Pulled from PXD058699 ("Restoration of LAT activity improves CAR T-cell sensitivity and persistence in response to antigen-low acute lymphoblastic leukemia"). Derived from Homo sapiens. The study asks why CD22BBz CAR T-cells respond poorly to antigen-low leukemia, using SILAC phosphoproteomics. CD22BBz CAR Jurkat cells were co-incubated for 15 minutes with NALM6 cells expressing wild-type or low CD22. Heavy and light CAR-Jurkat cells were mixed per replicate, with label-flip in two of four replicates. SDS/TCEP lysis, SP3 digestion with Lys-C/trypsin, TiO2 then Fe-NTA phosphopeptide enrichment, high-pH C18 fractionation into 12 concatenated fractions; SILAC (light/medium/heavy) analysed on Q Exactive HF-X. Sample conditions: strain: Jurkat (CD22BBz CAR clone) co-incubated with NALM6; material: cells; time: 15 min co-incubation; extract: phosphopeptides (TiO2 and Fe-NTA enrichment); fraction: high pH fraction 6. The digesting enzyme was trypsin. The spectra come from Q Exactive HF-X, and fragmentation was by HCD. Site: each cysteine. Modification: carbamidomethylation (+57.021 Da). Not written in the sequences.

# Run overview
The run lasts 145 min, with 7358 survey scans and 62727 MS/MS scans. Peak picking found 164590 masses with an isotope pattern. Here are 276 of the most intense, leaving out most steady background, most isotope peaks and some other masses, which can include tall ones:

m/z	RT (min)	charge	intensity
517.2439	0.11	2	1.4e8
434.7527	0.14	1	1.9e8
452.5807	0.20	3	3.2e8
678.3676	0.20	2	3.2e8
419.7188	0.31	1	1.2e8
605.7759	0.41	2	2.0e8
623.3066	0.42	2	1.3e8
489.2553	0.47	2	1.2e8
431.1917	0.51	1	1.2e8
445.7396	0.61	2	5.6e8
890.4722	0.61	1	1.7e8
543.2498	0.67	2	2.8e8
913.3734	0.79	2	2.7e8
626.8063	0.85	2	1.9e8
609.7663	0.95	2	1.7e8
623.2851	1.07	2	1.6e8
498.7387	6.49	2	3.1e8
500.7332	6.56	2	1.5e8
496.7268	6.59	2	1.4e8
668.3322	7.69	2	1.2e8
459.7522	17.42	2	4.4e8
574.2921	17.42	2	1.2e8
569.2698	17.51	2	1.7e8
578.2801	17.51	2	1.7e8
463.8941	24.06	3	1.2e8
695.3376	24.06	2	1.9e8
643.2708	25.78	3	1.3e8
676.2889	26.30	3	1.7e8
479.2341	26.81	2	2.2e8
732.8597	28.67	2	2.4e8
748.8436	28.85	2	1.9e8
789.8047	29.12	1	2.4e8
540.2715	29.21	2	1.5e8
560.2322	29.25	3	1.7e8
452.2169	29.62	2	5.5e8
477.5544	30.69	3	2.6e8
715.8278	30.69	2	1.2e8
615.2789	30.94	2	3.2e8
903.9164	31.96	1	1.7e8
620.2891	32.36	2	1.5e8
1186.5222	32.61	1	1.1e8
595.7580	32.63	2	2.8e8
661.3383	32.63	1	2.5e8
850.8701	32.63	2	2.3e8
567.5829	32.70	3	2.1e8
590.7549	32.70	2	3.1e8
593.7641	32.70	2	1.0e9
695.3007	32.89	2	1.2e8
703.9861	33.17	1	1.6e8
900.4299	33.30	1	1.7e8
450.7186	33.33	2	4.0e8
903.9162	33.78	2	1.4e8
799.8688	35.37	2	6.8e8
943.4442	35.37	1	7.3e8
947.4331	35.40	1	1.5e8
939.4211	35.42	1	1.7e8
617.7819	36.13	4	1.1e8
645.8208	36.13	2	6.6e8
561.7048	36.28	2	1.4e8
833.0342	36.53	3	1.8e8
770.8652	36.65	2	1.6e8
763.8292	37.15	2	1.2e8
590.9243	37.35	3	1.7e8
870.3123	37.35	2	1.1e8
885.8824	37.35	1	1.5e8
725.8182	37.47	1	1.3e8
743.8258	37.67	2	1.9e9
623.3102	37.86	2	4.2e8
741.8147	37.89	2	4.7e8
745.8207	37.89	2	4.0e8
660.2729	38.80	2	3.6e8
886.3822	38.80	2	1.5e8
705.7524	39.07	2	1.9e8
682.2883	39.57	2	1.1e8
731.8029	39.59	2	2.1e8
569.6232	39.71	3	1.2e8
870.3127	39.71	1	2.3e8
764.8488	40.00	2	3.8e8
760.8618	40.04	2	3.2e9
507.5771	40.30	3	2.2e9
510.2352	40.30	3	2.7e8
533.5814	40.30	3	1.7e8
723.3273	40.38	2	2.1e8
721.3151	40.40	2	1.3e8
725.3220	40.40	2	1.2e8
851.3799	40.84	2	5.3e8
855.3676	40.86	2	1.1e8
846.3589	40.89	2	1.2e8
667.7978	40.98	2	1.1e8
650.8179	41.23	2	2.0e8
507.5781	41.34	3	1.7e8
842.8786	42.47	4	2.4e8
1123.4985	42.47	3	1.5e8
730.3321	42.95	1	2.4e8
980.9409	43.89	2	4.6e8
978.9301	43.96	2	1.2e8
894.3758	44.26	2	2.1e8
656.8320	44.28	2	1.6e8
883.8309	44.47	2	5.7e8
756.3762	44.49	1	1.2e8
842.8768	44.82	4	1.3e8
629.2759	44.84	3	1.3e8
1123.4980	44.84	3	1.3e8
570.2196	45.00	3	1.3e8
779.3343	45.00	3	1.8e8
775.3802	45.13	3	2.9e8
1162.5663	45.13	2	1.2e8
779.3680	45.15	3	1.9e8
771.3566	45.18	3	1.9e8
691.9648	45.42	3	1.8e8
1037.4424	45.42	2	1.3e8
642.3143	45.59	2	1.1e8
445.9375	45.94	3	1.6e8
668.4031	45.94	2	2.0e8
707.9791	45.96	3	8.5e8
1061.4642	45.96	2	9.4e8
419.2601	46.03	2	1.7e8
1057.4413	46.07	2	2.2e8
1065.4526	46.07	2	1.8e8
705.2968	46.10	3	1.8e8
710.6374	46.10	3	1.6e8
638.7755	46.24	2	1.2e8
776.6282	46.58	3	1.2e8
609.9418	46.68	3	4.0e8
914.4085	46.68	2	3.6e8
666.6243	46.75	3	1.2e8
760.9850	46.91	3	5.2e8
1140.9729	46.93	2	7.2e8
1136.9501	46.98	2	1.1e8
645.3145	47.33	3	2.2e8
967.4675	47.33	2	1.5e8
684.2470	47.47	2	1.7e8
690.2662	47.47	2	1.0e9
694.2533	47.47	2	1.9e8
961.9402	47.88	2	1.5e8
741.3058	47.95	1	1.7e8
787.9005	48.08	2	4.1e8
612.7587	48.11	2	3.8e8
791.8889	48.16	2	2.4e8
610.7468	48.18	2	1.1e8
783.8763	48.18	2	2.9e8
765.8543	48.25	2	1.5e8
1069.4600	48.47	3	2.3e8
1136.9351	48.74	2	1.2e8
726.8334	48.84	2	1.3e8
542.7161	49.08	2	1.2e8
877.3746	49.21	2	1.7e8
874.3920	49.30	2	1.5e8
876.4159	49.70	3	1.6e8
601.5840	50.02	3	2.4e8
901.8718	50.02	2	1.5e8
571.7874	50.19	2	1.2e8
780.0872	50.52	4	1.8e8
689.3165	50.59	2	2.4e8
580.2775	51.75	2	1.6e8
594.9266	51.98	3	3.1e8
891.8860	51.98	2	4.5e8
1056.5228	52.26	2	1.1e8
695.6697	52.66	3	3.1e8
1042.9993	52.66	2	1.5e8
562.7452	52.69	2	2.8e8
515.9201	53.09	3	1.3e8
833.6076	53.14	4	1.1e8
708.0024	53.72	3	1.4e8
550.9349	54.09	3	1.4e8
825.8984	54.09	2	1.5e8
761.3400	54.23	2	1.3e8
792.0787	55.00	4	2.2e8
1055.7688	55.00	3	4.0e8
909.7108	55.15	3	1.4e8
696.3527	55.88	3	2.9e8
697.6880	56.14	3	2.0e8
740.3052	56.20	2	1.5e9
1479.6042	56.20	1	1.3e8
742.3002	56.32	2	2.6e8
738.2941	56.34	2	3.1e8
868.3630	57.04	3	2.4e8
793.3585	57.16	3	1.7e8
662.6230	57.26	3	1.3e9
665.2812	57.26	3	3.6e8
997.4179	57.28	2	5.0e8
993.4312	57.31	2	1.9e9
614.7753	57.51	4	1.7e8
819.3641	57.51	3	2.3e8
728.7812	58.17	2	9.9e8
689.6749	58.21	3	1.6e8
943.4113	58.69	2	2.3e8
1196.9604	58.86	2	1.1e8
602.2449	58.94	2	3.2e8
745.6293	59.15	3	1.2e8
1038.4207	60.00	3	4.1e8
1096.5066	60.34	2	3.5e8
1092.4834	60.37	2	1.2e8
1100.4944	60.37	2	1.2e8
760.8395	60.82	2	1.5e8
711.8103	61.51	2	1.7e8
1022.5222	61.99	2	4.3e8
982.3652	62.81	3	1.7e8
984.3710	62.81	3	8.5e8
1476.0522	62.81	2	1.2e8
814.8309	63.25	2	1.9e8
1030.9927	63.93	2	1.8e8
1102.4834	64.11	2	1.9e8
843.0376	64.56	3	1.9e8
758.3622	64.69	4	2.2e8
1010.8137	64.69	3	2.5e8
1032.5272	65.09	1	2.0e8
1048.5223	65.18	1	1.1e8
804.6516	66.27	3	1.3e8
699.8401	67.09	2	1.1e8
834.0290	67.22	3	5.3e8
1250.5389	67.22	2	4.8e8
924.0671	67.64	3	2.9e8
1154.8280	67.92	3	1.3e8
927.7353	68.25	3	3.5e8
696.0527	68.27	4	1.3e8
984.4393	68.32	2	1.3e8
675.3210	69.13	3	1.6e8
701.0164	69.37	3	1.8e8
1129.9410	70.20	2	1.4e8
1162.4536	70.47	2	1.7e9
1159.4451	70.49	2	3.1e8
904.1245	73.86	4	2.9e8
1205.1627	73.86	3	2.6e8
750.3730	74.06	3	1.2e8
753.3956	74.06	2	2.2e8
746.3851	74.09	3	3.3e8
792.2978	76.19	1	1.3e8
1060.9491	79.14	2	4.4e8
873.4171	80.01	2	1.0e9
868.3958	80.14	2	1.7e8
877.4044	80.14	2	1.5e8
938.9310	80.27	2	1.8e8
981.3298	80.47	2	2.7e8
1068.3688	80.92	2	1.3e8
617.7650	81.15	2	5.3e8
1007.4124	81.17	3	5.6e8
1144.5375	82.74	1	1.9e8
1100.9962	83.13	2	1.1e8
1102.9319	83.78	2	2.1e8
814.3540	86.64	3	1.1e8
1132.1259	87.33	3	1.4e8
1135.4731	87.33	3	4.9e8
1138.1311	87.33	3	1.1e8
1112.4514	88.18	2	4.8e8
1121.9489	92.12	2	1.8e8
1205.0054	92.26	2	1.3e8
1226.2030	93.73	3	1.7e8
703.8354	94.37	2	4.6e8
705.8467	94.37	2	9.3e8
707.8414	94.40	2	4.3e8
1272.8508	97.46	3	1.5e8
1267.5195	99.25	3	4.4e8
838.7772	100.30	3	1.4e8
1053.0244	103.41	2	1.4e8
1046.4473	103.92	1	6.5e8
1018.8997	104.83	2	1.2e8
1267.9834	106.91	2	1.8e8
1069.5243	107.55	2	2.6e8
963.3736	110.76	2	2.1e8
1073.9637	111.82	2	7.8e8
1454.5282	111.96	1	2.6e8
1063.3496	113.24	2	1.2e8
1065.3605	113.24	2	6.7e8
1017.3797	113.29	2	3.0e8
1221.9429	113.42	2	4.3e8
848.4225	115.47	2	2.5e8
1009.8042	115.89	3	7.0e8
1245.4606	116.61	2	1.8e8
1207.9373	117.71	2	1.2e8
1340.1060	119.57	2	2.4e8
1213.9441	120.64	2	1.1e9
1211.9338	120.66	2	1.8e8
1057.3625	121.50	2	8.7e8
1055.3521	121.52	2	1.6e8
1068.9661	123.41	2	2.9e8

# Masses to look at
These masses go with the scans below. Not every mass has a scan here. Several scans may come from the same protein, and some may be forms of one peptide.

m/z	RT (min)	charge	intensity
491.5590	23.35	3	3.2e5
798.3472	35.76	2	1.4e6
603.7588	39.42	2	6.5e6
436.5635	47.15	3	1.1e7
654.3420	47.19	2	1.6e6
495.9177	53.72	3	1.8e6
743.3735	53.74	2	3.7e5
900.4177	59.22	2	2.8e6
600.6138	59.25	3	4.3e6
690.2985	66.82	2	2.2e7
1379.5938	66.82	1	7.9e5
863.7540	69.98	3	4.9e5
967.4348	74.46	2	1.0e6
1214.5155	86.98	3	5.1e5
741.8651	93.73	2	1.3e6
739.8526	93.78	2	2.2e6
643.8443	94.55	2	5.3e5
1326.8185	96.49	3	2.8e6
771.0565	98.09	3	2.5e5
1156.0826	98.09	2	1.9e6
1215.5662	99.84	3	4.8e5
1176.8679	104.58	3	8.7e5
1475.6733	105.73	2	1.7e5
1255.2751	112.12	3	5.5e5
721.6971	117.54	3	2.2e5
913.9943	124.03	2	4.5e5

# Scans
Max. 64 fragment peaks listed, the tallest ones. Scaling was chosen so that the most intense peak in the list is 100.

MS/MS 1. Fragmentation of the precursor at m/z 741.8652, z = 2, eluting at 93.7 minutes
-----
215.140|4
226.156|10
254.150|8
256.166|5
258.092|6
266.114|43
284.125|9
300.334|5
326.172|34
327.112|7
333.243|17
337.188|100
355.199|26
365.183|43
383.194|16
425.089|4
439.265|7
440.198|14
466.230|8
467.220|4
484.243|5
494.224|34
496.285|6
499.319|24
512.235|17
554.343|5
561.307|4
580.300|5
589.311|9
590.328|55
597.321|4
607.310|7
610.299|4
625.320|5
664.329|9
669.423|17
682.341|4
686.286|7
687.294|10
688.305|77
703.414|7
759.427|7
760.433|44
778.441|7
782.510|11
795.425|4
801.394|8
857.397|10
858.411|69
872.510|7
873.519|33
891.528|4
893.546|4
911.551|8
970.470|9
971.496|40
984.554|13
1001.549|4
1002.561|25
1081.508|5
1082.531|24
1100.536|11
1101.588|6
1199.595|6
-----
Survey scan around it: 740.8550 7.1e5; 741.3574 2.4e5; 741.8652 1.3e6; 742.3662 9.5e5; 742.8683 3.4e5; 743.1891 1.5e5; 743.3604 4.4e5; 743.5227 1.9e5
Assigned peaks: y5 688.31, y6 +L 801.39, y7 +G 858.41, y8 +I 971.50, y9 +E 1100.54, y10 +V 1199.60, b3 +EGP 284.13, b4 +V 383.19, b5 +E 512.24, b6 +I 625.32, b7 +G 682.34, b8 +L 795.43, y3-H3PO4 333.24, y5-H3PO4 590.33, y6-H3PO4 703.41, y7-H3PO4 760.43, y8-H3PO4 873.52, y9-H3PO4 1002.56, y9-H2O 1082.53, b3-H2O 266.11, b4-H2O 365.18, b5-H2O 494.22, b6-H2O 607.31, b7-H2O 664.33, a4 355.20, a5 484.24, a6 597.32, int GPV 254.15, int PC 258.09, int PVE 326.17, int PCS[+79.9663] 425.09
Candidates, best first:
1) EGPVEIGLPCS[+79.9663]IK[+4.0251] - very strong, 99%
Source protein: Protein kinase C theta type (PRKCQ, Q04759)

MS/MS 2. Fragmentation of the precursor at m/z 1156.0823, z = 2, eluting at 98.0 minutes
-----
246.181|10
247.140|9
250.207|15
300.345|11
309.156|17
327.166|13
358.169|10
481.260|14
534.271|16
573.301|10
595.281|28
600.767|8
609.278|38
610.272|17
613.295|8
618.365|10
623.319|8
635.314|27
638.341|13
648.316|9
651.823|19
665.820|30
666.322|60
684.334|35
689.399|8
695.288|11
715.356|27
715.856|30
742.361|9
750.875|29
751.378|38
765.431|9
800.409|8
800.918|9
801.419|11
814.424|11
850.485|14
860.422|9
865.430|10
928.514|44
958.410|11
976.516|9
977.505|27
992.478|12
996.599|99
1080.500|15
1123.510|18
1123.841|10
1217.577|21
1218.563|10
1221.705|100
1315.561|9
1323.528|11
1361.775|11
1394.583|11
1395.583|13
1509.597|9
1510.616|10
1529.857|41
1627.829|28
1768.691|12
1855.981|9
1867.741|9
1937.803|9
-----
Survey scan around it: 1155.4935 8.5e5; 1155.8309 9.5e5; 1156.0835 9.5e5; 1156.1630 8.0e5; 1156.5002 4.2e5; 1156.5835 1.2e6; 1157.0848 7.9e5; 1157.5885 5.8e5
Assigned peaks: y2 +VK 246.18, y6 618.37, y7 +A 689.40, y10 +PPL 996.60, y13 +PGA 1221.71, y17 1627.83, y17^2 814.42, y21^2 977.51, b4 358.17, b7 +PGT 613.30, b8 +A 684.33, b15 1315.56, y15-H3PO4 1361.78, y17-H3PO4 1529.86, y17-H3PO4^2 765.43, y21-H3PO4 1855.98, y21-H3PO4^2 928.51, b7-H2O 595.28, b8-H2O 666.32, b12-H3PO4 992.48, b15-H3PO4 1217.58, b16-H2O 1394.58, b16-NH3 1395.58, int PGTA 327.17
Candidates, best first:
1) ATGQPGTAPAGT[+79.9663]PGAPPLAGMAIVK - strong, 90%
Source protein: Transcription intermediary factor 1-beta (TRIM28, Q13263)

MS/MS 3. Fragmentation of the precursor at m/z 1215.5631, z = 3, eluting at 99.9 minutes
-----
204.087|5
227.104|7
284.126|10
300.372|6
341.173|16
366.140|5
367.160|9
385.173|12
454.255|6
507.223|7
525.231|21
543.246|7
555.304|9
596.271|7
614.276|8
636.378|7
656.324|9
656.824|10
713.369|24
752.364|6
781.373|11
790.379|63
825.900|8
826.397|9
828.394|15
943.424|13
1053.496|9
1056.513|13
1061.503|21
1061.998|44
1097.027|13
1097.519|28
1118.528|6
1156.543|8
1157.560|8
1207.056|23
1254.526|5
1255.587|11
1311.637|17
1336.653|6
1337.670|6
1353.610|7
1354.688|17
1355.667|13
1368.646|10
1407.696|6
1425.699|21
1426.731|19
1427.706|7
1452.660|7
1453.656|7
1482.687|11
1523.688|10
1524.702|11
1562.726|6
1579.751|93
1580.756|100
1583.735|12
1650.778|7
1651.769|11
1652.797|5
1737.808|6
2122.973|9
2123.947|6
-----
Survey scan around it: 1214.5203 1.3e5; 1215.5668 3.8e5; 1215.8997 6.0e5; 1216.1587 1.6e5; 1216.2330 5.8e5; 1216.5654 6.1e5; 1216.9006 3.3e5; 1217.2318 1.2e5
Assigned peaks: y2 +CR[+6.0201] 341.17, y3 +I 454.26, y4 +T 555.30, y6 +SA 713.37, y7 +D 828.39, y8 +D 943.42, y9 +L 1056.51, y10 +T 1157.56, y12 +PG 1311.64, y12^2 656.32, y13 +G 1368.65, y14 +G 1425.70, y15 +G 1482.69, y16 +P 1579.75, y16^2 790.38, y17 +A 1650.78, y17^2 825.90, y18 +S 1737.81, y22^2 1061.50, y23^2 +A 1097.03, b13 1254.53, b14 +V 1353.61, b15 +V 1452.66, b16 +A 1523.69, y16-NH3 1562.73, y16-H2O^2 781.37, y28-H2O^2 1336.65, b13-H3PO4 1156.54, b15-H3PO4 1354.69, int PE 227.10, int PEG 284.13, int PEGT 385.17, int PEGTSA 543.25, y12^2 M+1 656.82, y17^2 M+1 826.40, y22^2 M+1 1062.00, b15 M+1 1453.66, b16 M+1 1524.70, y16 M+1 1580.76, y17 M+1 1651.77
Candidates, best first:
1) LAS[+79.9663]PSGSTSSGLEVVAPEGTSAPGGGPGTLDDSATICR[+6.0201] - weak, 45%
2) LASPSGS[+79.9663]TSSGLEVVAPEGTSAPGGGPGTLDDSATICR[+6.0201] - very weak, 15%
3) LASPS[+79.9663]GSTSSGLEVVAPEGTSAPGGGPGTLDDSATICR[+6.0201] - very weak, 15%
4) LASPSGSTS[+79.9663]SGLEVVAPEGTSAPGGGPGTLDDSATICR[+6.0201] - very weak, 10%
The doubt is over which residue is modified.
Source protein: Transcription intermediary factor 1-beta (TRIM28, Q13263)

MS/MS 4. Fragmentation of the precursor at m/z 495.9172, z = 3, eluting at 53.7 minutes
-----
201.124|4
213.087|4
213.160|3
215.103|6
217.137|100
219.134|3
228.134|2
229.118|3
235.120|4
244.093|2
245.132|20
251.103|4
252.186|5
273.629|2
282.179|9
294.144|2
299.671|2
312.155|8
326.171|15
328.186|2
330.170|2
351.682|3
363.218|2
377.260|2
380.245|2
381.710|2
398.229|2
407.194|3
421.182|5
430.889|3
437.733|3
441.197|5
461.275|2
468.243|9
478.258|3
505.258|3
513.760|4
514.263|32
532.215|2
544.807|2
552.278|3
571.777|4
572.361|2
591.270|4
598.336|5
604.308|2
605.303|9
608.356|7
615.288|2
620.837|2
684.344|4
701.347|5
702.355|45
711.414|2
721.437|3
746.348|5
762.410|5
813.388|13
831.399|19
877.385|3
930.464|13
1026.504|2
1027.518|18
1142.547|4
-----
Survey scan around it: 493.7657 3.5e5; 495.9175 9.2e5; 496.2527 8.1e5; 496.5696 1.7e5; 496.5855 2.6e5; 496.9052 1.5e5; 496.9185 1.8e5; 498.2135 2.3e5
Assigned peaks: y2 +MK[+4.0251] 282.18, y4 +GE 468.24, y5 +H 605.30, y6 +P 702.36, y6^2 351.68, y7 +E 831.40, y8 +V 930.46, y9 +P 1027.52, y9^2 514.26, y10 +D 1142.55, y10^2 571.78, b2 +MI 245.13, y6-H2O 684.34, y7-H2O 813.39, y7-H2O^2 407.19, y9-H2O^2 505.26, a2 217.14, int VE-CO 201.12, int DP 213.09, int IV 213.16, int VD 215.10, int VE 229.12, int PH 235.12, int VDP 312.16, int PVE 326.17, int IVD 328.19, int EPHG 421.18, int DPVE 441.20
Candidates, best first:
1) MIVDPVEPHGEMK[+4.0251] - very strong, 99%
Source protein: Transcription intermediary factor 1-beta (TRIM28, Q13263)

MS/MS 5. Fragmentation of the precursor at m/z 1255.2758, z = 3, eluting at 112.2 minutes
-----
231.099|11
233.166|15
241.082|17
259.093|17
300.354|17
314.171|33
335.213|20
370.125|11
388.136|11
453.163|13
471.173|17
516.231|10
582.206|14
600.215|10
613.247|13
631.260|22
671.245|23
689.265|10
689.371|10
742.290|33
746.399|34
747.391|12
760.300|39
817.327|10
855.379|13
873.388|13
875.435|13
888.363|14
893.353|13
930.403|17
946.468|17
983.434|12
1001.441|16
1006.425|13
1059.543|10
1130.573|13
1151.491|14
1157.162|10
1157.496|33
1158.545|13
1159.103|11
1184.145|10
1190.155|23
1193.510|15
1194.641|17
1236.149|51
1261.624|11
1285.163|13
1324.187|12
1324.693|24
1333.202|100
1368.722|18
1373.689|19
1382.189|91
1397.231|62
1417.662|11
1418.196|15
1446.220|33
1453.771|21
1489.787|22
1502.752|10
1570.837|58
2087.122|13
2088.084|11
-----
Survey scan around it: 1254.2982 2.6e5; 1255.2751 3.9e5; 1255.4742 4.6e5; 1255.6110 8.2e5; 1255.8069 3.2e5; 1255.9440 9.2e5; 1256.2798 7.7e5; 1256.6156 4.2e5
Assigned peaks: y3 +GPR[+6.0201] 335.21, y7 689.37, y8 +G 746.40, y9 +E 875.44, y10 +A 946.47, y11 +L 1059.54, y12 +A 1130.57, y13 +M 1261.62, y16 +PVL 1570.84, y21 2087.12, y23^2 +TE 1159.10, y24^2 +A 1194.64, y27^2 +PPT[+79.9663] 1382.19, y29^2 +GA 1446.22, y30^2 +I 1502.75, b2 +EE 259.09, b3 +E 388.14, b6 +TEA 689.27, b7 +A 760.30, b8 +I 873.39, b9 +G 930.40, b10 +A 1001.44, y25-H3PO4^2 1236.15, y27-H3PO4^2 1333.20, y27-NH3^2 1373.69, y28-H3PO4^2 1368.72, y29-H3PO4^2 1397.23, y30-H3PO4^2 1453.77, b2-H2O 241.08, b3-H2O 370.13, b4-H2O 471.17, b5-H2O 600.22, b6-H2O 671.25, b7-H2O 742.29, b8-H2O 855.38, b10-H2O 983.43, a2 231.10, int LAE 314.17
Candidates, best first:
1) EEETEAAIGAPPT[+79.9663]ATEGPETK[+4.0251]PVLMALAEGPGAEGPR[+6.0201] - strong, 90%
Source protein: Transcription intermediary factor 1-beta (TRIM28, Q13263)

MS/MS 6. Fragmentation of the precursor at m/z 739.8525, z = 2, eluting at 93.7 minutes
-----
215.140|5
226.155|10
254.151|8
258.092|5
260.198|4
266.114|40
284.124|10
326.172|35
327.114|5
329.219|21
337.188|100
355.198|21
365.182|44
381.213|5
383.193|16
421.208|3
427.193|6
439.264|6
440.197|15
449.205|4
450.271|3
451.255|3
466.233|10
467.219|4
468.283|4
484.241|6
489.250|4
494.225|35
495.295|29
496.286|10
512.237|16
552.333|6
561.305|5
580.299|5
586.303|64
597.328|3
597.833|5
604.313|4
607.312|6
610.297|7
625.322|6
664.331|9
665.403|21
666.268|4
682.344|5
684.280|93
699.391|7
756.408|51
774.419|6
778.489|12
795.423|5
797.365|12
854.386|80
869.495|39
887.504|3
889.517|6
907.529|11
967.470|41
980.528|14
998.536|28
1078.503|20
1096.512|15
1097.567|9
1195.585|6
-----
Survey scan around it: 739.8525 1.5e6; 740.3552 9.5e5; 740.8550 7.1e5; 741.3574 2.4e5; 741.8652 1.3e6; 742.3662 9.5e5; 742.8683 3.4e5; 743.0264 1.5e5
Relative to scan 1, this peptide measures about 4.03 Da lighter. Recurring here: scan 1's b3, b4, b5, b6, b7 and b8. Moved by the same mass: that scan's y5 to 684.28, y6 to 797.37, y7 to 854.39, y8 to 967.47, y9 to 1096.51.
Assigned peaks: y2 +IK 260.20, y3 +S[+79.9663] 427.19, y5 +PC 684.28, y6 +L 797.37, y7 +G 854.39, y8 +I 967.47, y8^2 484.24, y9 +E 1096.51, y10 +V 1195.59, b3 +EGP 284.12, b4 +V 383.19, b5 +E 512.24, b6 +I 625.32, b7 +G 682.34, b8 +L 795.42, y3-H3PO4 329.22, y4-H3PO4 489.25, y5-H3PO4 586.30, y5-H2O 666.27, y6-H3PO4 699.39, y7-H3PO4 756.41, y8-H3PO4 869.50, y9-H3PO4 998.54, y9-H2O 1078.50, y11-H3PO4^2 597.83, b3-H2O 266.11, b4-H2O 365.18, b5-H2O 494.23, b6-H2O 607.31, b7-H2O 664.33, a4 355.20, a6 597.33, int GPV 254.15, int PC 258.09, int PVE 326.17
Candidates, best first:
1) EGPVEIGLPCS[+79.9663]IK - very strong, 99%
Source protein: Protein kinase C theta type (PRKCQ, Q04759)

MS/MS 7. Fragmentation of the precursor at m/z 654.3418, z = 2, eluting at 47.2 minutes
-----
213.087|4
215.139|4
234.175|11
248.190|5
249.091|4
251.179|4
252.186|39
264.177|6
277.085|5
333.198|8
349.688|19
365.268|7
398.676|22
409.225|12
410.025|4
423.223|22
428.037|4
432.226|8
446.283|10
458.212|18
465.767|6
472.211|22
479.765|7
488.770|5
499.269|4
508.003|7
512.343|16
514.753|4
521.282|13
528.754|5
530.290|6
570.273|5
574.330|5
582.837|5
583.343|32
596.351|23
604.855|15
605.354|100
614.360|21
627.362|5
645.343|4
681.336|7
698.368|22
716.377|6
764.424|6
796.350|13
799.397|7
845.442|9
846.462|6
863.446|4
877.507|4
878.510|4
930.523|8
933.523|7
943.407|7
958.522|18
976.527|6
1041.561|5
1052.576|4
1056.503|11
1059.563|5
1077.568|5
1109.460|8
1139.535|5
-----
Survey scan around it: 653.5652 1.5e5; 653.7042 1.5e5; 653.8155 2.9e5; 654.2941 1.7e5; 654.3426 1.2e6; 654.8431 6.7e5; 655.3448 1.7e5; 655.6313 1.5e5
Assigned peaks: y2 +TK[+4.0251] 252.19, y3 +L 365.27, y4 +F 512.34, y5 +D 627.36, y6 +H 764.42, y7 +I 877.51, b2 +R[+6.0201]T 264.18, b6 796.35, b6^2 398.68, b7 +F 943.41, b7^2 472.21, b8 +L 1056.50, b8^2 528.75, y2-H2O 234.18, b3-H3PO4 333.20, b4-H3PO4 446.28, b5-H3PO4 583.34, b6-H3PO4 698.37, b6-H3PO4^2 349.69, b7-H3PO4 845.44, b7-H3PO4^2 423.22, b8-H3PO4 958.52, b8-H3PO4^2 479.77, b9-H3PO4 1059.56, b9-H2O 1139.54, b9-H3PO4^2 530.29, b9-H2O^2 570.27, parent-H3PO4^2 605.35, parent-H2O^2 645.34, int LT 215.14, y7 M+1 878.51
Candidates, best first:
1) R[+6.0201]TS[+79.9663]IHDFLTK[+4.0251] - strong, 95%
2) R[+6.0201]T[+79.9663]SIHDFLTK[+4.0251] - very weak, 5%
The doubt is over which residue is modified.
Source protein: Girdin (CCDC88A, Q3V6T2)

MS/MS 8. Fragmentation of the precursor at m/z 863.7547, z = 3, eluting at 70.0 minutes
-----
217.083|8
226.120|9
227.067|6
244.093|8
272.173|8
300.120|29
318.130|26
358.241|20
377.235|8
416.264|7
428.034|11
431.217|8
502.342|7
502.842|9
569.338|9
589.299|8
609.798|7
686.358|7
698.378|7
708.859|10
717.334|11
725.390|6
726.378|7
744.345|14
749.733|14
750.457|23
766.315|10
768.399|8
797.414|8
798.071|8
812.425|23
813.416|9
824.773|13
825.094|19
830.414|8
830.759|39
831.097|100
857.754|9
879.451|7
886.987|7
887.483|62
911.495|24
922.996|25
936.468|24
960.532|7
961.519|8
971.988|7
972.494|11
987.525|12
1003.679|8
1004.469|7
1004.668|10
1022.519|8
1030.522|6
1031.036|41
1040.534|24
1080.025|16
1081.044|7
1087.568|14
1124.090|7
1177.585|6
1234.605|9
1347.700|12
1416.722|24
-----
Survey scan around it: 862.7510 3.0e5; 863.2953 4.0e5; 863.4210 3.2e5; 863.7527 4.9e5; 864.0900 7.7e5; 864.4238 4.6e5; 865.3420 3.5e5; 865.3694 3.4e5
Assigned peaks: y5 569.34, y6 +E 698.38, y7 +N 812.43, y8 +V 911.50, y9 +E 1040.53, y10 +H 1177.59, y10^2 589.30, y11 +G 1234.61, y12 +L 1347.70, y16^2 936.47, y17^2 +A 971.99, y19^2 +SE 1080.03, b3 +TSE 318.13, b4 +L 431.22, y9-H2O 1022.52, y13-H3PO4 1416.72, y13-H3PO4^2 708.86, y16-H3PO4^2 887.48, y17-H3PO4^2 923.00, y18-H3PO4^2 987.53, y19-H3PO4^2 1031.04, y20-H3PO4^2 1087.57, b3-H2O 300.12, b14-H3PO4^2 726.38, parent-H3PO4^3 831.10, parent-H2O^3 857.75, int SE 217.08, int PQ 226.12, int NE 244.09, int PQK[+4.0251] 358.24, y17^2 M+1 972.49
Candidates, best first:
1) TSELSEAPQK[+4.0251]S[+79.9663]LGHEVNELTSSR[+6.0201] - very strong, 99%
Source protein: Girdin (CCDC88A, Q3V6T2)

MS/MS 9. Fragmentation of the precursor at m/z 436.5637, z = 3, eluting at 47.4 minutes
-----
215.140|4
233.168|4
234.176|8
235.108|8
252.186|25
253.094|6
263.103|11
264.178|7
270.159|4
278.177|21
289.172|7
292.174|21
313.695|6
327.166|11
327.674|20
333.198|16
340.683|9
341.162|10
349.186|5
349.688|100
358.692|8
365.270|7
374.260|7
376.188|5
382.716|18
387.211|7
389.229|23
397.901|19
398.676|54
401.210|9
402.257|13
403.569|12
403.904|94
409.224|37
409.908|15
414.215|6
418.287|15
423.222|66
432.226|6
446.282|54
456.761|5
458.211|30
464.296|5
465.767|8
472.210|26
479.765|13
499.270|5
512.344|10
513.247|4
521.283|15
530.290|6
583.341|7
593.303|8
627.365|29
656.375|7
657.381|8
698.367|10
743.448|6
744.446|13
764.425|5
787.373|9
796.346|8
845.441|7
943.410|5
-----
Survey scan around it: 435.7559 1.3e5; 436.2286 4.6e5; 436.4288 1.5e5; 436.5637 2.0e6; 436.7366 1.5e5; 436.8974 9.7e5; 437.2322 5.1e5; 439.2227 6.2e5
Same neutral mass as scan 7, at another charge and at about the same time. Recurring here: that scan's b6, b6^2, b7, b7^2, y2, y3, y5 and y6.
Assigned peaks: y2 +TK[+4.0251] 252.19, y3 +L 365.27, y5 +DF 627.37, y6 +H 764.43, y6^2 382.72, b2 +R[+6.0201]T 264.18, b5^2 +S[+79.9663]IH 341.16, b6 +D 796.35, b6^2 398.68, b7 +F 943.41, b7^2 472.21, y2-H2O 234.18, b3-H3PO4 333.20, b4-H3PO4 446.28, b5-H3PO4 583.34, b5-H3PO4^2 292.17, b6-H3PO4 698.37, b6-H3PO4^2 349.69, b7-H3PO4 845.44, b7-H3PO4^2 423.22, b8-H3PO4^2 479.77, b9-H3PO4^2 530.29, parent-H3PO4^3 403.90, int LT 215.14, int DF-CO 235.11, int HD 253.09, int DF 263.10, int DFL 376.19, int IHDF 513.25
Candidates, best first:
1) R[+6.0201]TS[+79.9663]IHDFLTK[+4.0251] - strong, 85%
2) R[+6.0201]T[+79.9663]SIHDFLTK[+4.0251] - very weak, 10%
The doubt is over which residue is modified.
Source protein: Girdin (CCDC88A, Q3V6T2)

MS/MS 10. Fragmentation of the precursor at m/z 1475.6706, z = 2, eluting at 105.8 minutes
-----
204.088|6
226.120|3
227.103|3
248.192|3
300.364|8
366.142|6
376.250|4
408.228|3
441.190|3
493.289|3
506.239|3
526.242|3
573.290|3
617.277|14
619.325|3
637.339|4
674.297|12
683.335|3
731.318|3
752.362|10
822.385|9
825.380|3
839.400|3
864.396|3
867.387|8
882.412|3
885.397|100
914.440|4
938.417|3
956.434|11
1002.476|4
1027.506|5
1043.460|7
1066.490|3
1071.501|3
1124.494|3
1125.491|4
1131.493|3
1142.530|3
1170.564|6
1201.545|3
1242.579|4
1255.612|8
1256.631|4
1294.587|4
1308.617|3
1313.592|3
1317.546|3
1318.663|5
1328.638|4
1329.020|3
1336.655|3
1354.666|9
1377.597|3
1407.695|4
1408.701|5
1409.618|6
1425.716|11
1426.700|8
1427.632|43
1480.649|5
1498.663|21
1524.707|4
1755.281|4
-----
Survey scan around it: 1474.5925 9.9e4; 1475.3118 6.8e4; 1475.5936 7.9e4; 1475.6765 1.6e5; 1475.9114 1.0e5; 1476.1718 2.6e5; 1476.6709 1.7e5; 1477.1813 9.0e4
Assigned peaks: y6 617.28, y7 +G 674.30, y8 +G 731.32, y10 +PG 885.40, y11 +A 956.43, y12 +S 1043.46, y14 +GT 1201.55, y16 +PE 1427.63, y17 +A 1498.66, b12 1125.49, y10-H2O 867.39, y11-H2O 938.42, y16-H2O 1409.62, y17-H2O 1480.65, b8-H2O 683.34, b12-H3PO4 1027.51, b14-H3PO4 1255.61, b15-H3PO4 1354.67, b16-H3PO4 1425.72, parent-H3PO4^2 1426.70, int APG 226.12, int PE 227.10
Candidates, best first:
1) LASPSGSTSS[+79.9663]GLEVVAPEGTSAPGGGPGTLDD - very weak, 30%
2) LASPSGSTS[+79.9663]SGLEVVAPEGTSAPGGGPGTLDD - very weak, 15%
3) LAS[+79.9663]PSGSTSSGLEVVAPEGTSAPGGGPGTLDD - very weak, 15%
4) LASPSGS[+79.9663]TSSGLEVVAPEGTSAPGGGPGTLDD - very weak, 15%
The doubt is over which residue is modified.
Source protein: Transcription intermediary factor 1-beta (TRIM28, Q13263), if the peptide is right

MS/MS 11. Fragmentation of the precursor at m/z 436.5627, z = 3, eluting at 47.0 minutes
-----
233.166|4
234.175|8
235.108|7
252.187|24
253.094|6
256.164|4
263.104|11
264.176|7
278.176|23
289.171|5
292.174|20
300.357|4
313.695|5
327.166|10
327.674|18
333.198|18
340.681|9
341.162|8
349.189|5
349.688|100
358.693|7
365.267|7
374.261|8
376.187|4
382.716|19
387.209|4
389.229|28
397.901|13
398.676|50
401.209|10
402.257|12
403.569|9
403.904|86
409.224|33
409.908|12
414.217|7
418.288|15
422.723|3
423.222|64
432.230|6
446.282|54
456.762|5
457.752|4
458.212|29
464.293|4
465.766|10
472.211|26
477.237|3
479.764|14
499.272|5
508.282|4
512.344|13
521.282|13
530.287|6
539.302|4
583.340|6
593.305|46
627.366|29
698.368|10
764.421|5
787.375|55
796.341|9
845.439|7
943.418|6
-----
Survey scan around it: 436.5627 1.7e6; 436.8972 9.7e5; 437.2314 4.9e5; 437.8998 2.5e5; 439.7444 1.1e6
The same neutral mass as scan 7, at another charge and at about the same time. The peaks in common include scan 7's b6^2, b7, b7^2, y2, y3, y4, y5 and y6.
Assigned peaks: y2 +TK[+4.0251] 252.19, y3 +L 365.27, y4 +F 512.34, y5 +D 627.37, y6 +H 764.42, y6^2 382.72, b2 +R[+6.0201]T 264.18, b5^2 +S[+79.9663]IH 341.16, b6 +D 796.34, b6^2 398.68, b7 +F 943.42, b7^2 472.21, y2-H2O 234.18, b3-H3PO4 333.20, b4-H3PO4 446.28, b5-H3PO4 583.34, b5-H3PO4^2 292.17, b6-H3PO4 698.37, b6-H3PO4^2 349.69, b7-H3PO4 845.44, b7-H3PO4^2 423.22, b8-H3PO4^2 479.76, b9-H3PO4^2 530.29, parent-H3PO4^3 403.90, int DF-CO 235.11, int HD 253.09, int DF 263.10, int DFL 376.19, int DFLT 477.24
Candidates, best first:
1) R[+6.0201]TS[+79.9663]IHDFLTK[+4.0251] - strong, 95%
Source protein: Girdin (CCDC88A, Q3V6T2)

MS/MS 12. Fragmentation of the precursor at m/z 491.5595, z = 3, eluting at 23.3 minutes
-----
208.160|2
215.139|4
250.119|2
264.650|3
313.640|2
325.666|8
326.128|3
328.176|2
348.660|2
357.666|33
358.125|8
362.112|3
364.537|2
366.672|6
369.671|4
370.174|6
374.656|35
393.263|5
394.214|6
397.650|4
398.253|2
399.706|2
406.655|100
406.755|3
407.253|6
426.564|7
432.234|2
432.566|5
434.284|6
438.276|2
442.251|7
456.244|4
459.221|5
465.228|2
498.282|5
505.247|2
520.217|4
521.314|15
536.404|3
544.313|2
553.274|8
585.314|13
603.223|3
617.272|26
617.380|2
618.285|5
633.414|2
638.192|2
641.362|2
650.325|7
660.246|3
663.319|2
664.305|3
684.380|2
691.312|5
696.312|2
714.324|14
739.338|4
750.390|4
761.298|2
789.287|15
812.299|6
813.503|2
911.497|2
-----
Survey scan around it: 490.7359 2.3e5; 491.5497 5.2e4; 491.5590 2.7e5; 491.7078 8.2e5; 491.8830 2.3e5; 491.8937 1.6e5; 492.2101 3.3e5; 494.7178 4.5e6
Assigned peaks: y2 +M[+15.9949]R[+6.0201] 328.18, y4 +GL 498.28, y5 +S 585.31, y6 +V 684.38, b5 603.22, b6 +G 660.25, b7 +E 789.29, y4-CH4SO 434.28, y5-CH4SO 521.31, b5-H3PO4 505.25, b7-H3PO4 691.31, a7 761.30
Candidates, best first:
1) SR[+6.0201]S[+79.9663]GEGEVSGLM[+15.9949]R[+6.0201] - weak, 45%
2) S[+79.9663]R[+6.0201]SGEGEVSGLM[+15.9949]R[+6.0201] - weak, 40%
The doubt is over which residue is modified.
Source protein: Transcription intermediary factor 1-beta (TRIM28, Q13263)

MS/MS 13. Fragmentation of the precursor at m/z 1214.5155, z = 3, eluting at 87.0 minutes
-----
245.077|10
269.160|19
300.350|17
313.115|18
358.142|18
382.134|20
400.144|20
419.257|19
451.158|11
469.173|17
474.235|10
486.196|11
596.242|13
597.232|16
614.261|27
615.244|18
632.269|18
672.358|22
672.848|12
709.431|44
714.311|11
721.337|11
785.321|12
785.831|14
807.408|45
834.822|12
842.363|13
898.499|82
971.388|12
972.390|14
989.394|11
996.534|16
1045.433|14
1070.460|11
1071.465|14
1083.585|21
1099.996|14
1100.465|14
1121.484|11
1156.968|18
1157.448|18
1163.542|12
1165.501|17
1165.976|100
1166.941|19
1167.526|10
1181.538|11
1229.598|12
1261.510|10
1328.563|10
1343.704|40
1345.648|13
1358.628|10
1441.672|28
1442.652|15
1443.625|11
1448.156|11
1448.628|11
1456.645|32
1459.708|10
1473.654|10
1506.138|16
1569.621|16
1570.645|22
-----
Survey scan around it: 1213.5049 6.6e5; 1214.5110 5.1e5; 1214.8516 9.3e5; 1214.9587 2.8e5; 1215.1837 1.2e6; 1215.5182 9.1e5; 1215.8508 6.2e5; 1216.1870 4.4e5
Assigned peaks: y4 474.24, y7 +PHV 807.41, y11 1181.54, y13 +PY 1441.67, y13^2 721.34, b7 632.27, b10 +PME 989.39, y7-H3PO4 709.43, y10-H3PO4 996.53, y11-H3PO4 1083.59, y11-H2O 1163.54, y13-H3PO4 1343.70, y13-H3PO4^2 672.36, y22-H3PO4^2 1100.00, y27-NH3^2 1448.63, y28-H3PO4^2 1456.65, b4-NH3 313.12, b5-NH3 400.14, b6-H2O 486.20, b7-H2O 614.26, b7-NH3 615.24, b9-H2O 842.36, b10-H2O 971.39, b10-NH3 972.39, b11-H2O 1070.46, b13-NH3 1328.56, int PME 358.14, int PMEVQE 714.31, b11-H2O M+1 1071.47
Candidates, best first:
1) QGSGSSQPMEVQEGYGFGSGDDPYSSAEPHVS[+79.9663]GVK[+4.0251] - weak, 60%
Source protein: Transcription intermediary factor 1-beta (TRIM28, Q13263), if the peptide is right

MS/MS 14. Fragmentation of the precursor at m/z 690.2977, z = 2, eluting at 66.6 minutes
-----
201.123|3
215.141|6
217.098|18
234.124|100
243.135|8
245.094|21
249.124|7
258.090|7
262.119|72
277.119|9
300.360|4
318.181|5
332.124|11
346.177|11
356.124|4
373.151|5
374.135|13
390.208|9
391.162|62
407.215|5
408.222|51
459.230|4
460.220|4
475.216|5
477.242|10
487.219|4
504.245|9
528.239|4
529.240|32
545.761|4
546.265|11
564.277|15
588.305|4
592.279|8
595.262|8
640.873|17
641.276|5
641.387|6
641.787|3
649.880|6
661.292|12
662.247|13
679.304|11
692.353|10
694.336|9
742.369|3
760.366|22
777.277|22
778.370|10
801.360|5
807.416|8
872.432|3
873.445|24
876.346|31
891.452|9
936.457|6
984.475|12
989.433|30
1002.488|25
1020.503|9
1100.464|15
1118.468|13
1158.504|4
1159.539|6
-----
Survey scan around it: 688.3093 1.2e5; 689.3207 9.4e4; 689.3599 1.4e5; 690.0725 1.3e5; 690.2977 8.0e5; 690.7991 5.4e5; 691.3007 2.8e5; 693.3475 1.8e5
Assigned peaks: y3 +PCK[+4.0251] 408.22, y5 +SS[+79.9663] 662.25, y6 +D 777.28, y7 +V 876.35, y8 +L 989.43, y9 +E 1118.47, b2 +NF 262.12, b3 +E 391.16, b4 +L 504.25, y3-H2O 390.21, y4-H3PO4 477.24, y5-H3PO4 564.28, y6-H3PO4 679.30, y7-H3PO4 778.37, y8-H3PO4 891.45, y9-H3PO4 1020.50, y9-H2O 1100.46, b2-NH3 245.09, b3-H2O 373.15, b3-NH3 374.14, b4-NH3 487.22, a2 234.12, int EL-CO 215.14, int EL 243.14, int FE-CO 249.12, int PC 258.09, int FE 277.12
Candidates, best first:
1) NFELVDSS[+79.9663]PCK[+4.0251] - strong, 90%
2) NFELVDS[+79.9663]SPCK[+4.0251] - very weak, 5%
The doubt is over which residue is modified.
Source protein: Serine/threonine-protein kinase greatwall (MASTL, Q96GX5)

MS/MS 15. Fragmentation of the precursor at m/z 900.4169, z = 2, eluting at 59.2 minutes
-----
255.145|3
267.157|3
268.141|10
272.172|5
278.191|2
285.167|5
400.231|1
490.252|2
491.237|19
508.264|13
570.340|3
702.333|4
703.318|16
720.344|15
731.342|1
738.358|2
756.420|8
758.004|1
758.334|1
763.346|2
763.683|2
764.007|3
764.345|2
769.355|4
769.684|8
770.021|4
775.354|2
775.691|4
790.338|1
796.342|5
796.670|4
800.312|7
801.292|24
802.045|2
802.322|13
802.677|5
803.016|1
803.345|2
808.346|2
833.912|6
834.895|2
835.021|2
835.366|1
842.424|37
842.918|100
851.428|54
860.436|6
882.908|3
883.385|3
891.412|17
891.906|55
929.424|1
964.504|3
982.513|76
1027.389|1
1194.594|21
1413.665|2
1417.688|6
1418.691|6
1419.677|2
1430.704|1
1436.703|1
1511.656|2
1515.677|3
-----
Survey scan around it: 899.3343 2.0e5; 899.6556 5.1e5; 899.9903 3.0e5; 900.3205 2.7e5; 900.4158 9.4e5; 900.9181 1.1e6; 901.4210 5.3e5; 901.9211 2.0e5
Assigned peaks: y2 +PR 272.17, y3 +Q 400.23, y5 +GL 570.34, y6 +W 756.42, y8 +PE 982.51, y10 +PD 1194.59, y13 +PGS[+79.9663] 1515.68, y13^2 758.33, b2 +QR 285.17, y2-NH3 255.15, y8-H2O 964.50, y13-H3PO4 1417.69, b2-H2O 267.16, b2-NH3 268.14, b5-H3PO4 508.26, b7-H3PO4 720.34, b7-H2O 800.31, b7-NH3 801.29, b9-NH3 1027.39, parent-H3PO4^2 851.43, parent-H2O^2 891.41, parent-NH3^2 891.91, y13-H3PO4 M+1 1418.69
Candidates, best first:
1) QRPGS[+79.9663]PDPEWGLQPR - very strong, 99%
Source protein: Transmembrane protein C16orf54 (C16orf54, Q6UWD8)

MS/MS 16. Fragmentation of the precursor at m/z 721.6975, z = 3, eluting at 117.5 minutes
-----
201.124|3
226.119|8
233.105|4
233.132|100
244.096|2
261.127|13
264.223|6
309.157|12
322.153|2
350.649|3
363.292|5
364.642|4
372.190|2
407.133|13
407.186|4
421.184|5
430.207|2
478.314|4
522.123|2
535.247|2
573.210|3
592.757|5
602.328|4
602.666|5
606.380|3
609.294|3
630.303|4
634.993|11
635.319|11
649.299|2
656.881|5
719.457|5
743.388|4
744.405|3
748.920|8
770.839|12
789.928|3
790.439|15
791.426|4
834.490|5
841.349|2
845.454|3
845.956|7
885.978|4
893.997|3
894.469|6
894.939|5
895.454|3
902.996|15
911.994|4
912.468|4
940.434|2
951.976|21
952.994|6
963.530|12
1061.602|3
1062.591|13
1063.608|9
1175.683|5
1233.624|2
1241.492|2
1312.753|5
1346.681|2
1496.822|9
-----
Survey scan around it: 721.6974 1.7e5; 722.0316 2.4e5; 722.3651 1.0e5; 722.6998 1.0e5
Assigned peaks: y2 +IK[+4.0251] 264.22, y3 +V 363.29, y4 +D 478.31, y5 +Q 606.38, y6 +L 719.46, y7 +D 834.49, y8 +E 963.53, y9 +V 1062.59, y10 +L 1175.68, y11 +H 1312.75, y11^2 656.88, y13 +PS 1496.82, y13^2 748.92, y16^2 +PQT[+79.9663] 951.98, y16^3 634.99, b2 +M[+15.9949]L 261.13, y14-H3PO4^2 790.44, y15-NH3^2 894.94, y16-H3PO4^2 903.00, b13-NH3^2 770.84, a2 233.13, int PQ 226.12, int QD 244.10, int PSH 322.15, int PQT[+79.9663] 407.13
Candidates, best first:
1) M[+15.9949]LPQT[+79.9663]PSHLVEDLQDVIK[+4.0251] - very strong, 99%
Source protein: Transcriptional activator Myb (MYB, P10242)

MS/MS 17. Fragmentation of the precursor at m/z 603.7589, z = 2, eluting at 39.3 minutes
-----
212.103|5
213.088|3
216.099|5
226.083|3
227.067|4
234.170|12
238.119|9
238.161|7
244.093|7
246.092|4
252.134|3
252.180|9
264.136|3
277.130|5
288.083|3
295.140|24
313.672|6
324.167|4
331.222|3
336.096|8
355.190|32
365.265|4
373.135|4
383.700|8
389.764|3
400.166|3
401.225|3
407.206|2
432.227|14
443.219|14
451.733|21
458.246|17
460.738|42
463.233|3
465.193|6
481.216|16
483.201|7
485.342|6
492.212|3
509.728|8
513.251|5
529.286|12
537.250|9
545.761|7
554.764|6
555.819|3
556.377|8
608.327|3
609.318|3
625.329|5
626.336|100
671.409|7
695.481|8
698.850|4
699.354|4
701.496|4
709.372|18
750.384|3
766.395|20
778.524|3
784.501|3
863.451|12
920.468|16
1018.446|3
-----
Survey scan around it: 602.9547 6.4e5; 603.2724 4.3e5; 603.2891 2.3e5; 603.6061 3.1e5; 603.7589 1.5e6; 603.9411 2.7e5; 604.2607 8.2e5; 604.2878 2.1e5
Assigned peaks: y2 +GR[+6.0201] 238.16, y3 +Y 401.23, y4 +G 458.25, y5 +A 529.29, y6 +P 626.34, y6^2 313.67, y9^2 +PGT[+79.9663] 481.22, y10 +G 1018.45, y10^2 509.73, b3 +GMG 246.09, b5 +PG 400.17, y7-H3PO4 709.37, y7-H3PO4^2 355.19, y8-H3PO4 766.40, y8-H3PO4^2 383.70, y9-H3PO4 863.45, y9-H3PO4^2 432.23, y10-H3PO4 920.47, y10-H3PO4^2 460.74, b6-H3PO4 483.20, parent-H3PO4^2 554.76, int GPG 212.10, int PGT[+79.9663] 336.10
Candidates, best first:
1) GMGPGT[+79.9663]PAGYGR[+6.0201] - very strong, 99%
Source protein: Splicing factor, proline- and glutamine-rich (SFPQ, P23246)

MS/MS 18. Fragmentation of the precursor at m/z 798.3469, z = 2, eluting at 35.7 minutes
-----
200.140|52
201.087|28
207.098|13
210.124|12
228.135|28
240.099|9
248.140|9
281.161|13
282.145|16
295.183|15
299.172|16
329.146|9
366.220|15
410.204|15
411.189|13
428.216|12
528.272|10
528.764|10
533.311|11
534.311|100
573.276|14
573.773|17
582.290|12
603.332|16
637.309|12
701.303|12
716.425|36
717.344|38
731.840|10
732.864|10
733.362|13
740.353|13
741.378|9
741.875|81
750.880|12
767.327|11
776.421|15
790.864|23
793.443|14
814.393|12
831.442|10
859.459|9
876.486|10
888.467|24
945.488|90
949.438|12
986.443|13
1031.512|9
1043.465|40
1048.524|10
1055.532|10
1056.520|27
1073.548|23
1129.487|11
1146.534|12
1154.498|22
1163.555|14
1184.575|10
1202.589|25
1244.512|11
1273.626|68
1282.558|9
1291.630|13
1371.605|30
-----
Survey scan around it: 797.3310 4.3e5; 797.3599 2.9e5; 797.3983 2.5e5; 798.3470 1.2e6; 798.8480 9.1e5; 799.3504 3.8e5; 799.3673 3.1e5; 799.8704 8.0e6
Assigned peaks: y2 +TS 207.10, b6 793.44, b4-NH3 534.31, b6-NH3 776.42, b7-H3PO4 876.49, b9-H3PO4 1048.52, b9-NH3 1129.49, b10-H3PO4 1163.56, b10-NH3 1244.51, b10-H3PO4^2 582.29, b11-H3PO4 1291.63, b11-H2O 1371.61, a2 248.14
Candidates, best first:
1) QFLR[+6.0201]QNT[+79.9663]GDDQTS - strong, 90%
Source protein: Golgi apparatus membrane protein TVP23 homolog B (TVP23B, Q9NYZ1)

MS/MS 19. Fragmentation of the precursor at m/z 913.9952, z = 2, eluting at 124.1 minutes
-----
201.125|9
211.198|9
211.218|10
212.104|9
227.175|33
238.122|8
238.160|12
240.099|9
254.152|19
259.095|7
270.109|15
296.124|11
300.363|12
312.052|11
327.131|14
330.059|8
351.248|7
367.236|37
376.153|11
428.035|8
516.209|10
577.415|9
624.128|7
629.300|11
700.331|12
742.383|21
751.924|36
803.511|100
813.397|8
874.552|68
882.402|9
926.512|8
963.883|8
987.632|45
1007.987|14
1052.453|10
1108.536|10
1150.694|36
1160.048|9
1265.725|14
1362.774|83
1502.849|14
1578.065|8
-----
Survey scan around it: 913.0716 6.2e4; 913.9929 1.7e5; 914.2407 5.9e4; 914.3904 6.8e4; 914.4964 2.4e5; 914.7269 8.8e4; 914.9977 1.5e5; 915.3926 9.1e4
Assigned peaks: y2 +GR[+6.0201] 238.16, y3 +L 351.25, y5 +LL 577.42, y7 +PE 803.51, y8 +A 874.55, y9 +L 987.63, y10 +Y 1150.69, y11 +D 1265.73, y12 +P 1362.77, b2 +IL 227.18, y14-H3PO4 1502.85, y14-H3PO4^2 751.92, b4-H3PO4 367.24, b7-H3PO4 742.38, b9-H3PO4 926.51, int PDY 376.15
Candidates, best first:
1) ILGT[+79.9663]PDYLAPELLLGR[+6.0201] - very strong, 99%
Source protein: Serine/threonine-protein kinase greatwall (MASTL, Q96GX5)

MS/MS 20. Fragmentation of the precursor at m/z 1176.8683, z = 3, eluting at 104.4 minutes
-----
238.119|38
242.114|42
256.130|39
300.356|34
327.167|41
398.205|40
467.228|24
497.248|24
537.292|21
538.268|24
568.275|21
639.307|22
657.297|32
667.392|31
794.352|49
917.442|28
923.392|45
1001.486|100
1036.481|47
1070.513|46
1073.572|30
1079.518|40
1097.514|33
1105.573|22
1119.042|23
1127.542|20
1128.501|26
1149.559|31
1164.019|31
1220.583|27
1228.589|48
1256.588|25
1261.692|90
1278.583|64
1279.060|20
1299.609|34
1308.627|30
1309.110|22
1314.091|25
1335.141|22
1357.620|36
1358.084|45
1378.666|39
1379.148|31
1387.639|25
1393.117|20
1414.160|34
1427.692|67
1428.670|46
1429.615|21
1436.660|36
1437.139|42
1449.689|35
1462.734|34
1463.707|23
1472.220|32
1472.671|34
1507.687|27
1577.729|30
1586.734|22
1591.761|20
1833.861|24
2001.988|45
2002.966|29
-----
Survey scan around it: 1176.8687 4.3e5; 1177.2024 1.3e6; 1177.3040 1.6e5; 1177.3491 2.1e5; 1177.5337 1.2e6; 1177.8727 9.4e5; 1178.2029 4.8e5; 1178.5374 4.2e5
Assigned peaks: y5 657.30, y6 +H 794.35, y7 +E 923.39, y8 +L 1036.48, y9 +L 1149.56, y10 +E 1278.58, y12 +AL 1462.73, y13 +E 1591.76, y17 1833.86, y17^2 917.44, y19 +PA 2001.99, y19^2 1001.49, y21^2 +SS[+79.9663] 1128.50, y22^2 +A 1164.02, y26^2 1314.09, y27^2 +S 1357.62, y28^2 +A 1393.12, y31^2 +AAS 1507.69, y33^2 +SA 1586.73, b32^2 1436.66, y21-H3PO4^2 1079.52, y27-H3PO4^2 1308.63, y33-H2O^2 1577.73, b3-H2O 242.11, b7-H2O 568.28, b8-H2O 639.31, b32-H3PO4^2 1387.64, int APS-H2O 238.12, int APS 256.13, int APSA 327.17, int PSAAA 398.21
Candidates, best first:
1) STAPSAAASASASAAASS[+79.9663]PAGGGAEALELLEHCGVCR[+6.0201] - strong, 85%
2) STAPSAAASASASAAAS[+79.9663]SPAGGGAEALELLEHCGVCR[+6.0201] - very weak, 5%
The doubt is over which residue is modified.
Source protein: Transcription intermediary factor 1-beta (TRIM28, Q13263)

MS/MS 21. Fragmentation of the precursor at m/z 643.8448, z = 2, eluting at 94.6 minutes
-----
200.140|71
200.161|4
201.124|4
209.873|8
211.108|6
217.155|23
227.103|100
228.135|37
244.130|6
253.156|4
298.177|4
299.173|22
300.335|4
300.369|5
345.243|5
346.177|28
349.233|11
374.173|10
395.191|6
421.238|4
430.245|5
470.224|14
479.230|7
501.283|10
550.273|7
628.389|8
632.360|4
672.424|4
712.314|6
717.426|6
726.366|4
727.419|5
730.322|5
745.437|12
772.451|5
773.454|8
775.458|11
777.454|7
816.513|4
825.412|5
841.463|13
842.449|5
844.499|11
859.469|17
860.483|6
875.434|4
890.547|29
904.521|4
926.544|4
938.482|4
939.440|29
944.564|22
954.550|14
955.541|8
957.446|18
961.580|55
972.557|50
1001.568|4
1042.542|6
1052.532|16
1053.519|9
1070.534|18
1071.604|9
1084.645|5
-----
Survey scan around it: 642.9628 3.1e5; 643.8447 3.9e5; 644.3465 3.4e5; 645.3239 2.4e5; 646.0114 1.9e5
Assigned peaks: y2 +VV 217.16, y7 875.43, b2 +NL 228.14, b3 +A 299.17, b8 957.45, b8^2 479.23, b9 +L 1070.53, y7-H3PO4 777.45, y8-H3PO4 890.55, y9-H3PO4 961.58, b2-NH3 211.11, b8-H3PO4 859.47, b8-H2O 939.44, b8-H3PO4^2 430.25, b8-H2O^2 470.22, b9-H3PO4 972.56, b9-H2O 1052.53, a2 200.14, a9 1042.54, int SL 201.12
Candidates, best first:
1) NLALS[+79.9663]R[+6.0201]ESLVV - very strong, 99%
Source protein: Lipolysis-stimulated lipoprotein receptor (LSR, Q86X29)

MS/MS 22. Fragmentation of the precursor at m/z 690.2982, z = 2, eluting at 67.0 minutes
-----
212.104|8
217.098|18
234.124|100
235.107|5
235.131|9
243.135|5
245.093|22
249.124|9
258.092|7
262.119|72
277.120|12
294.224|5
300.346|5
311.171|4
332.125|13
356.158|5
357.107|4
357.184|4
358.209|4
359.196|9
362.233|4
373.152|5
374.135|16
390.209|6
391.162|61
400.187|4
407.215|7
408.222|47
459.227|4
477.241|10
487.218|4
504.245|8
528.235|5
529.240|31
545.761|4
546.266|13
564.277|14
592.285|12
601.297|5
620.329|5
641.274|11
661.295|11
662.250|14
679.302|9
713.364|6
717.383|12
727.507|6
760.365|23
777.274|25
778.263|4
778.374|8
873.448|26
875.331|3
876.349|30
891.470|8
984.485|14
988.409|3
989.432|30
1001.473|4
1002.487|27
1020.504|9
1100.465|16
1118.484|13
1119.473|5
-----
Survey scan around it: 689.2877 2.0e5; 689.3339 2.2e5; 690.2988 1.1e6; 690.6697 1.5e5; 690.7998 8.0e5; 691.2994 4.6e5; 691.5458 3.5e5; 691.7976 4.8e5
Same precursor as scan 14 and at about the same time. The peaks in common include that scan's b3, b4, y3, y5, y6, y7, y8 and y9.
Assigned peaks: y2 +CK[+4.0251] 311.17, y3 +P 408.22, y5 +SS[+79.9663] 662.25, y6 +D 777.27, y7 +V 876.35, y8 +L 989.43, y9 +E 1118.48, b2 +NF 262.12, b3 +E 391.16, b4 +L 504.25, y3-H2O 390.21, y4-H3PO4 477.24, y5-H3PO4 564.28, y6-H3PO4 679.30, y7-H3PO4 778.37, y9-H3PO4 1020.50, y9-H2O 1100.47, b2-NH3 245.09, b3-H2O 373.15, b3-NH3 374.14, b4-NH3 487.22, a2 234.12, int EL 243.14, int FE-CO 249.12, int PC 258.09, int FE 277.12
Candidates, best first:
1) NFELVDSS[+79.9663]PCK[+4.0251] - strong, 90%
2) NFELVDS[+79.9663]SPCK[+4.0251] - very weak, 10%
The doubt is over which residue is modified.
Source protein: Serine/threonine-protein kinase greatwall (MASTL, Q96GX5)

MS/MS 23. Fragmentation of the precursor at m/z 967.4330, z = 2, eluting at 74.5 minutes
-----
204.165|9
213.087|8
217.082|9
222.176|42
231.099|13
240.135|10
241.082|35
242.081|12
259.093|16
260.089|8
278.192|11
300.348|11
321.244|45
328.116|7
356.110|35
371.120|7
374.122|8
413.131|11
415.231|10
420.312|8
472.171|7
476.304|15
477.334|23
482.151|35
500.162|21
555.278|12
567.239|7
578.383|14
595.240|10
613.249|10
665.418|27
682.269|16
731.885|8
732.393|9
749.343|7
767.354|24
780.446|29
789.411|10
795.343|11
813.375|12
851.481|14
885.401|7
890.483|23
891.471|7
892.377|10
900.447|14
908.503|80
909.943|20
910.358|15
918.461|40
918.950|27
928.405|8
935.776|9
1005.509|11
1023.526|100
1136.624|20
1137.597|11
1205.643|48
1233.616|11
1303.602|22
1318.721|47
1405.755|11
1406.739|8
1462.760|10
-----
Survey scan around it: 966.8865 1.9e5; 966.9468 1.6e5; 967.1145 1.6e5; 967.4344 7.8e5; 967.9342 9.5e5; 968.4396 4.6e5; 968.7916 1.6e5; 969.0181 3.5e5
Assigned peaks: y2 +AK[+4.0251] 222.18, y3 +V 321.24, y4 +V 420.31, y5 +G 477.33, y6 +T 578.38, y7 +S 665.42, y8 +D 780.45, y9 +A 851.48, y10 +G 908.50, y11 +D 1023.53, y12 +L 1136.62, y13 +S[+79.9663] 1303.60, b2 +EE 259.09, b3 +D 374.12, y2-H2O 204.17, y10-H2O 890.48, y10-NH3 891.47, y11-H2O 1005.51, y13-H3PO4 1205.64, y14-H3PO4 1318.72, y15-H3PO4 1405.76, y16-H3PO4 1462.76, y16-H3PO4^2 731.89, y17-H3PO4^2 789.41, b2-H2O 241.08, b3-H2O 356.11, b4-H2O 413.13, b5-H2O 500.16, b6-H2O 613.25, b8-H3PO4 813.38, b9-H3PO4 928.41, a2 231.10, parent-H3PO4^2 918.46, int DGS 260.09, y16-H3PO4^2 M+1 732.39
Candidates, best first:
1) EEDGSLS[+79.9663]LDGADSTGVVAK[+4.0251] - very strong, 99%
Source protein: Transcription intermediary factor 1-beta (TRIM28, Q13263)

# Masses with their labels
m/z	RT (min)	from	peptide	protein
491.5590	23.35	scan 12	SR[+6.0201]S[+79.9663]GEGEVSGLM[+15.9949]R[+6.0201] (site uncertain)	TRIM28
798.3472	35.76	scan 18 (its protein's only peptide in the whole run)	QFLR[+6.0201]QNT[+79.9663]GDDQTS	TVP23B (rests on one peptide)
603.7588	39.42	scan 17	GMGPGT[+79.9663]PAGYGR[+6.0201]	SFPQ
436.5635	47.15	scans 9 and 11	R[+6.0201]TS[+79.9663]IHDFLTK[+4.0251]	CCDC88A
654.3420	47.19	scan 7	R[+6.0201]TS[+79.9663]IHDFLTK[+4.0251] (site uncertain)	CCDC88A
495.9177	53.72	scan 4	MIVDPVEPHGEMK[+4.0251]	TRIM28
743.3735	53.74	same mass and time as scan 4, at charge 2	MIVDPVEPHGEMK[+4.0251]	TRIM28
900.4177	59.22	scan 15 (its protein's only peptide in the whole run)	QRPGS[+79.9663]PDPEWGLQPR	C16orf54 (rests on one peptide)
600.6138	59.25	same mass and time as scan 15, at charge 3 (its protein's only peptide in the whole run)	QRPGS[+79.9663]PDPEWGLQPR	C16orf54 (rests on one peptide)
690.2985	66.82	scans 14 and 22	NFELVDSS[+79.9663]PCK[+4.0251] (site uncertain)	MASTL
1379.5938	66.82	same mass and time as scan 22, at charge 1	NFELVDSS[+79.9663]PCK[+4.0251] (site uncertain)	MASTL
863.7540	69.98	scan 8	TSELSEAPQK[+4.0251]S[+79.9663]LGHEVNELTSSR[+6.0201]	CCDC88A
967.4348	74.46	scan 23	EEDGSLS[+79.9663]LDGADSTGVVAK[+4.0251]	TRIM28
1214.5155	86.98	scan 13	QGSGSSQPMEVQEGYGFGSGDDPYSSAEPHVS[+79.9663]GVK[+4.0251] (uncertain)	TRIM28, if the peptide is right
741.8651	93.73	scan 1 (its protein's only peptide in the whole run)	EGPVEIGLPCS[+79.9663]IK[+4.0251]	PRKCQ (rests on one peptide)
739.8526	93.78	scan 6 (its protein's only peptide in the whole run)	EGPVEIGLPCS[+79.9663]IK	PRKCQ (rests on one peptide)
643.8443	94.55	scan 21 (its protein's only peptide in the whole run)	NLALS[+79.9663]R[+6.0201]ESLVV	LSR (rests on one peptide)
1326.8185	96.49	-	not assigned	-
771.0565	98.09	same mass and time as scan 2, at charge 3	ATGQPGTAPAGT[+79.9663]PGAPPLAGMAIVK	TRIM28
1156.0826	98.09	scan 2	ATGQPGTAPAGT[+79.9663]PGAPPLAGMAIVK	TRIM28
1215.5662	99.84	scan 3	LAS[+79.9663]PSGSTSSGLEVVAPEGTSAPGGGPGTLDDSATICR[+6.0201] (site uncertain)	TRIM28
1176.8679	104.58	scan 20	STAPSAAASASASAAASS[+79.9663]PAGGGAEALELLEHCGVCR[+6.0201] (site uncertain)	TRIM28
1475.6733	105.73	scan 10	LASPSGSTSS[+79.9663]GLEVVAPEGTSAPGGGPGTLDD (only a guess)	TRIM28, if the peptide is right
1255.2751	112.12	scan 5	EEETEAAIGAPPT[+79.9663]ATEGPETK[+4.0251]PVLMALAEGPGAEGPR[+6.0201]	TRIM28
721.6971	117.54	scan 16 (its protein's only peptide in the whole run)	M[+15.9949]LPQT[+79.9663]PSHLVEDLQDVIK[+4.0251]	MYB (rests on one peptide)
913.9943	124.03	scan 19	ILGT[+79.9663]PDYLAPELLLGR[+6.0201]	MASTL

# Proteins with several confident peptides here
- Scans 2, 3, 4, 5, 12, 20 and 23: 7 peptides of Transcription intermediary factor 1-beta (TRIM28, Q13263). These scans cover residues 33-69, 378-390, 471-483, 530-629 and 677-695 of its 835 residues. Scans 10 and 13 may belong here too.
- Scans 7, 8, 9 and 11: 2 peptides of Girdin (CCDC88A, Q3V6T2). These scans cover residues 439-461 and 1818-1827 of its 1871 residues.
- Scans 14, 19 and 22: 2 peptides of Serine/threonine-protein kinase greatwall (MASTL, Q96GX5). These scans cover residues 446-456 and 738-753 of its 879 residues.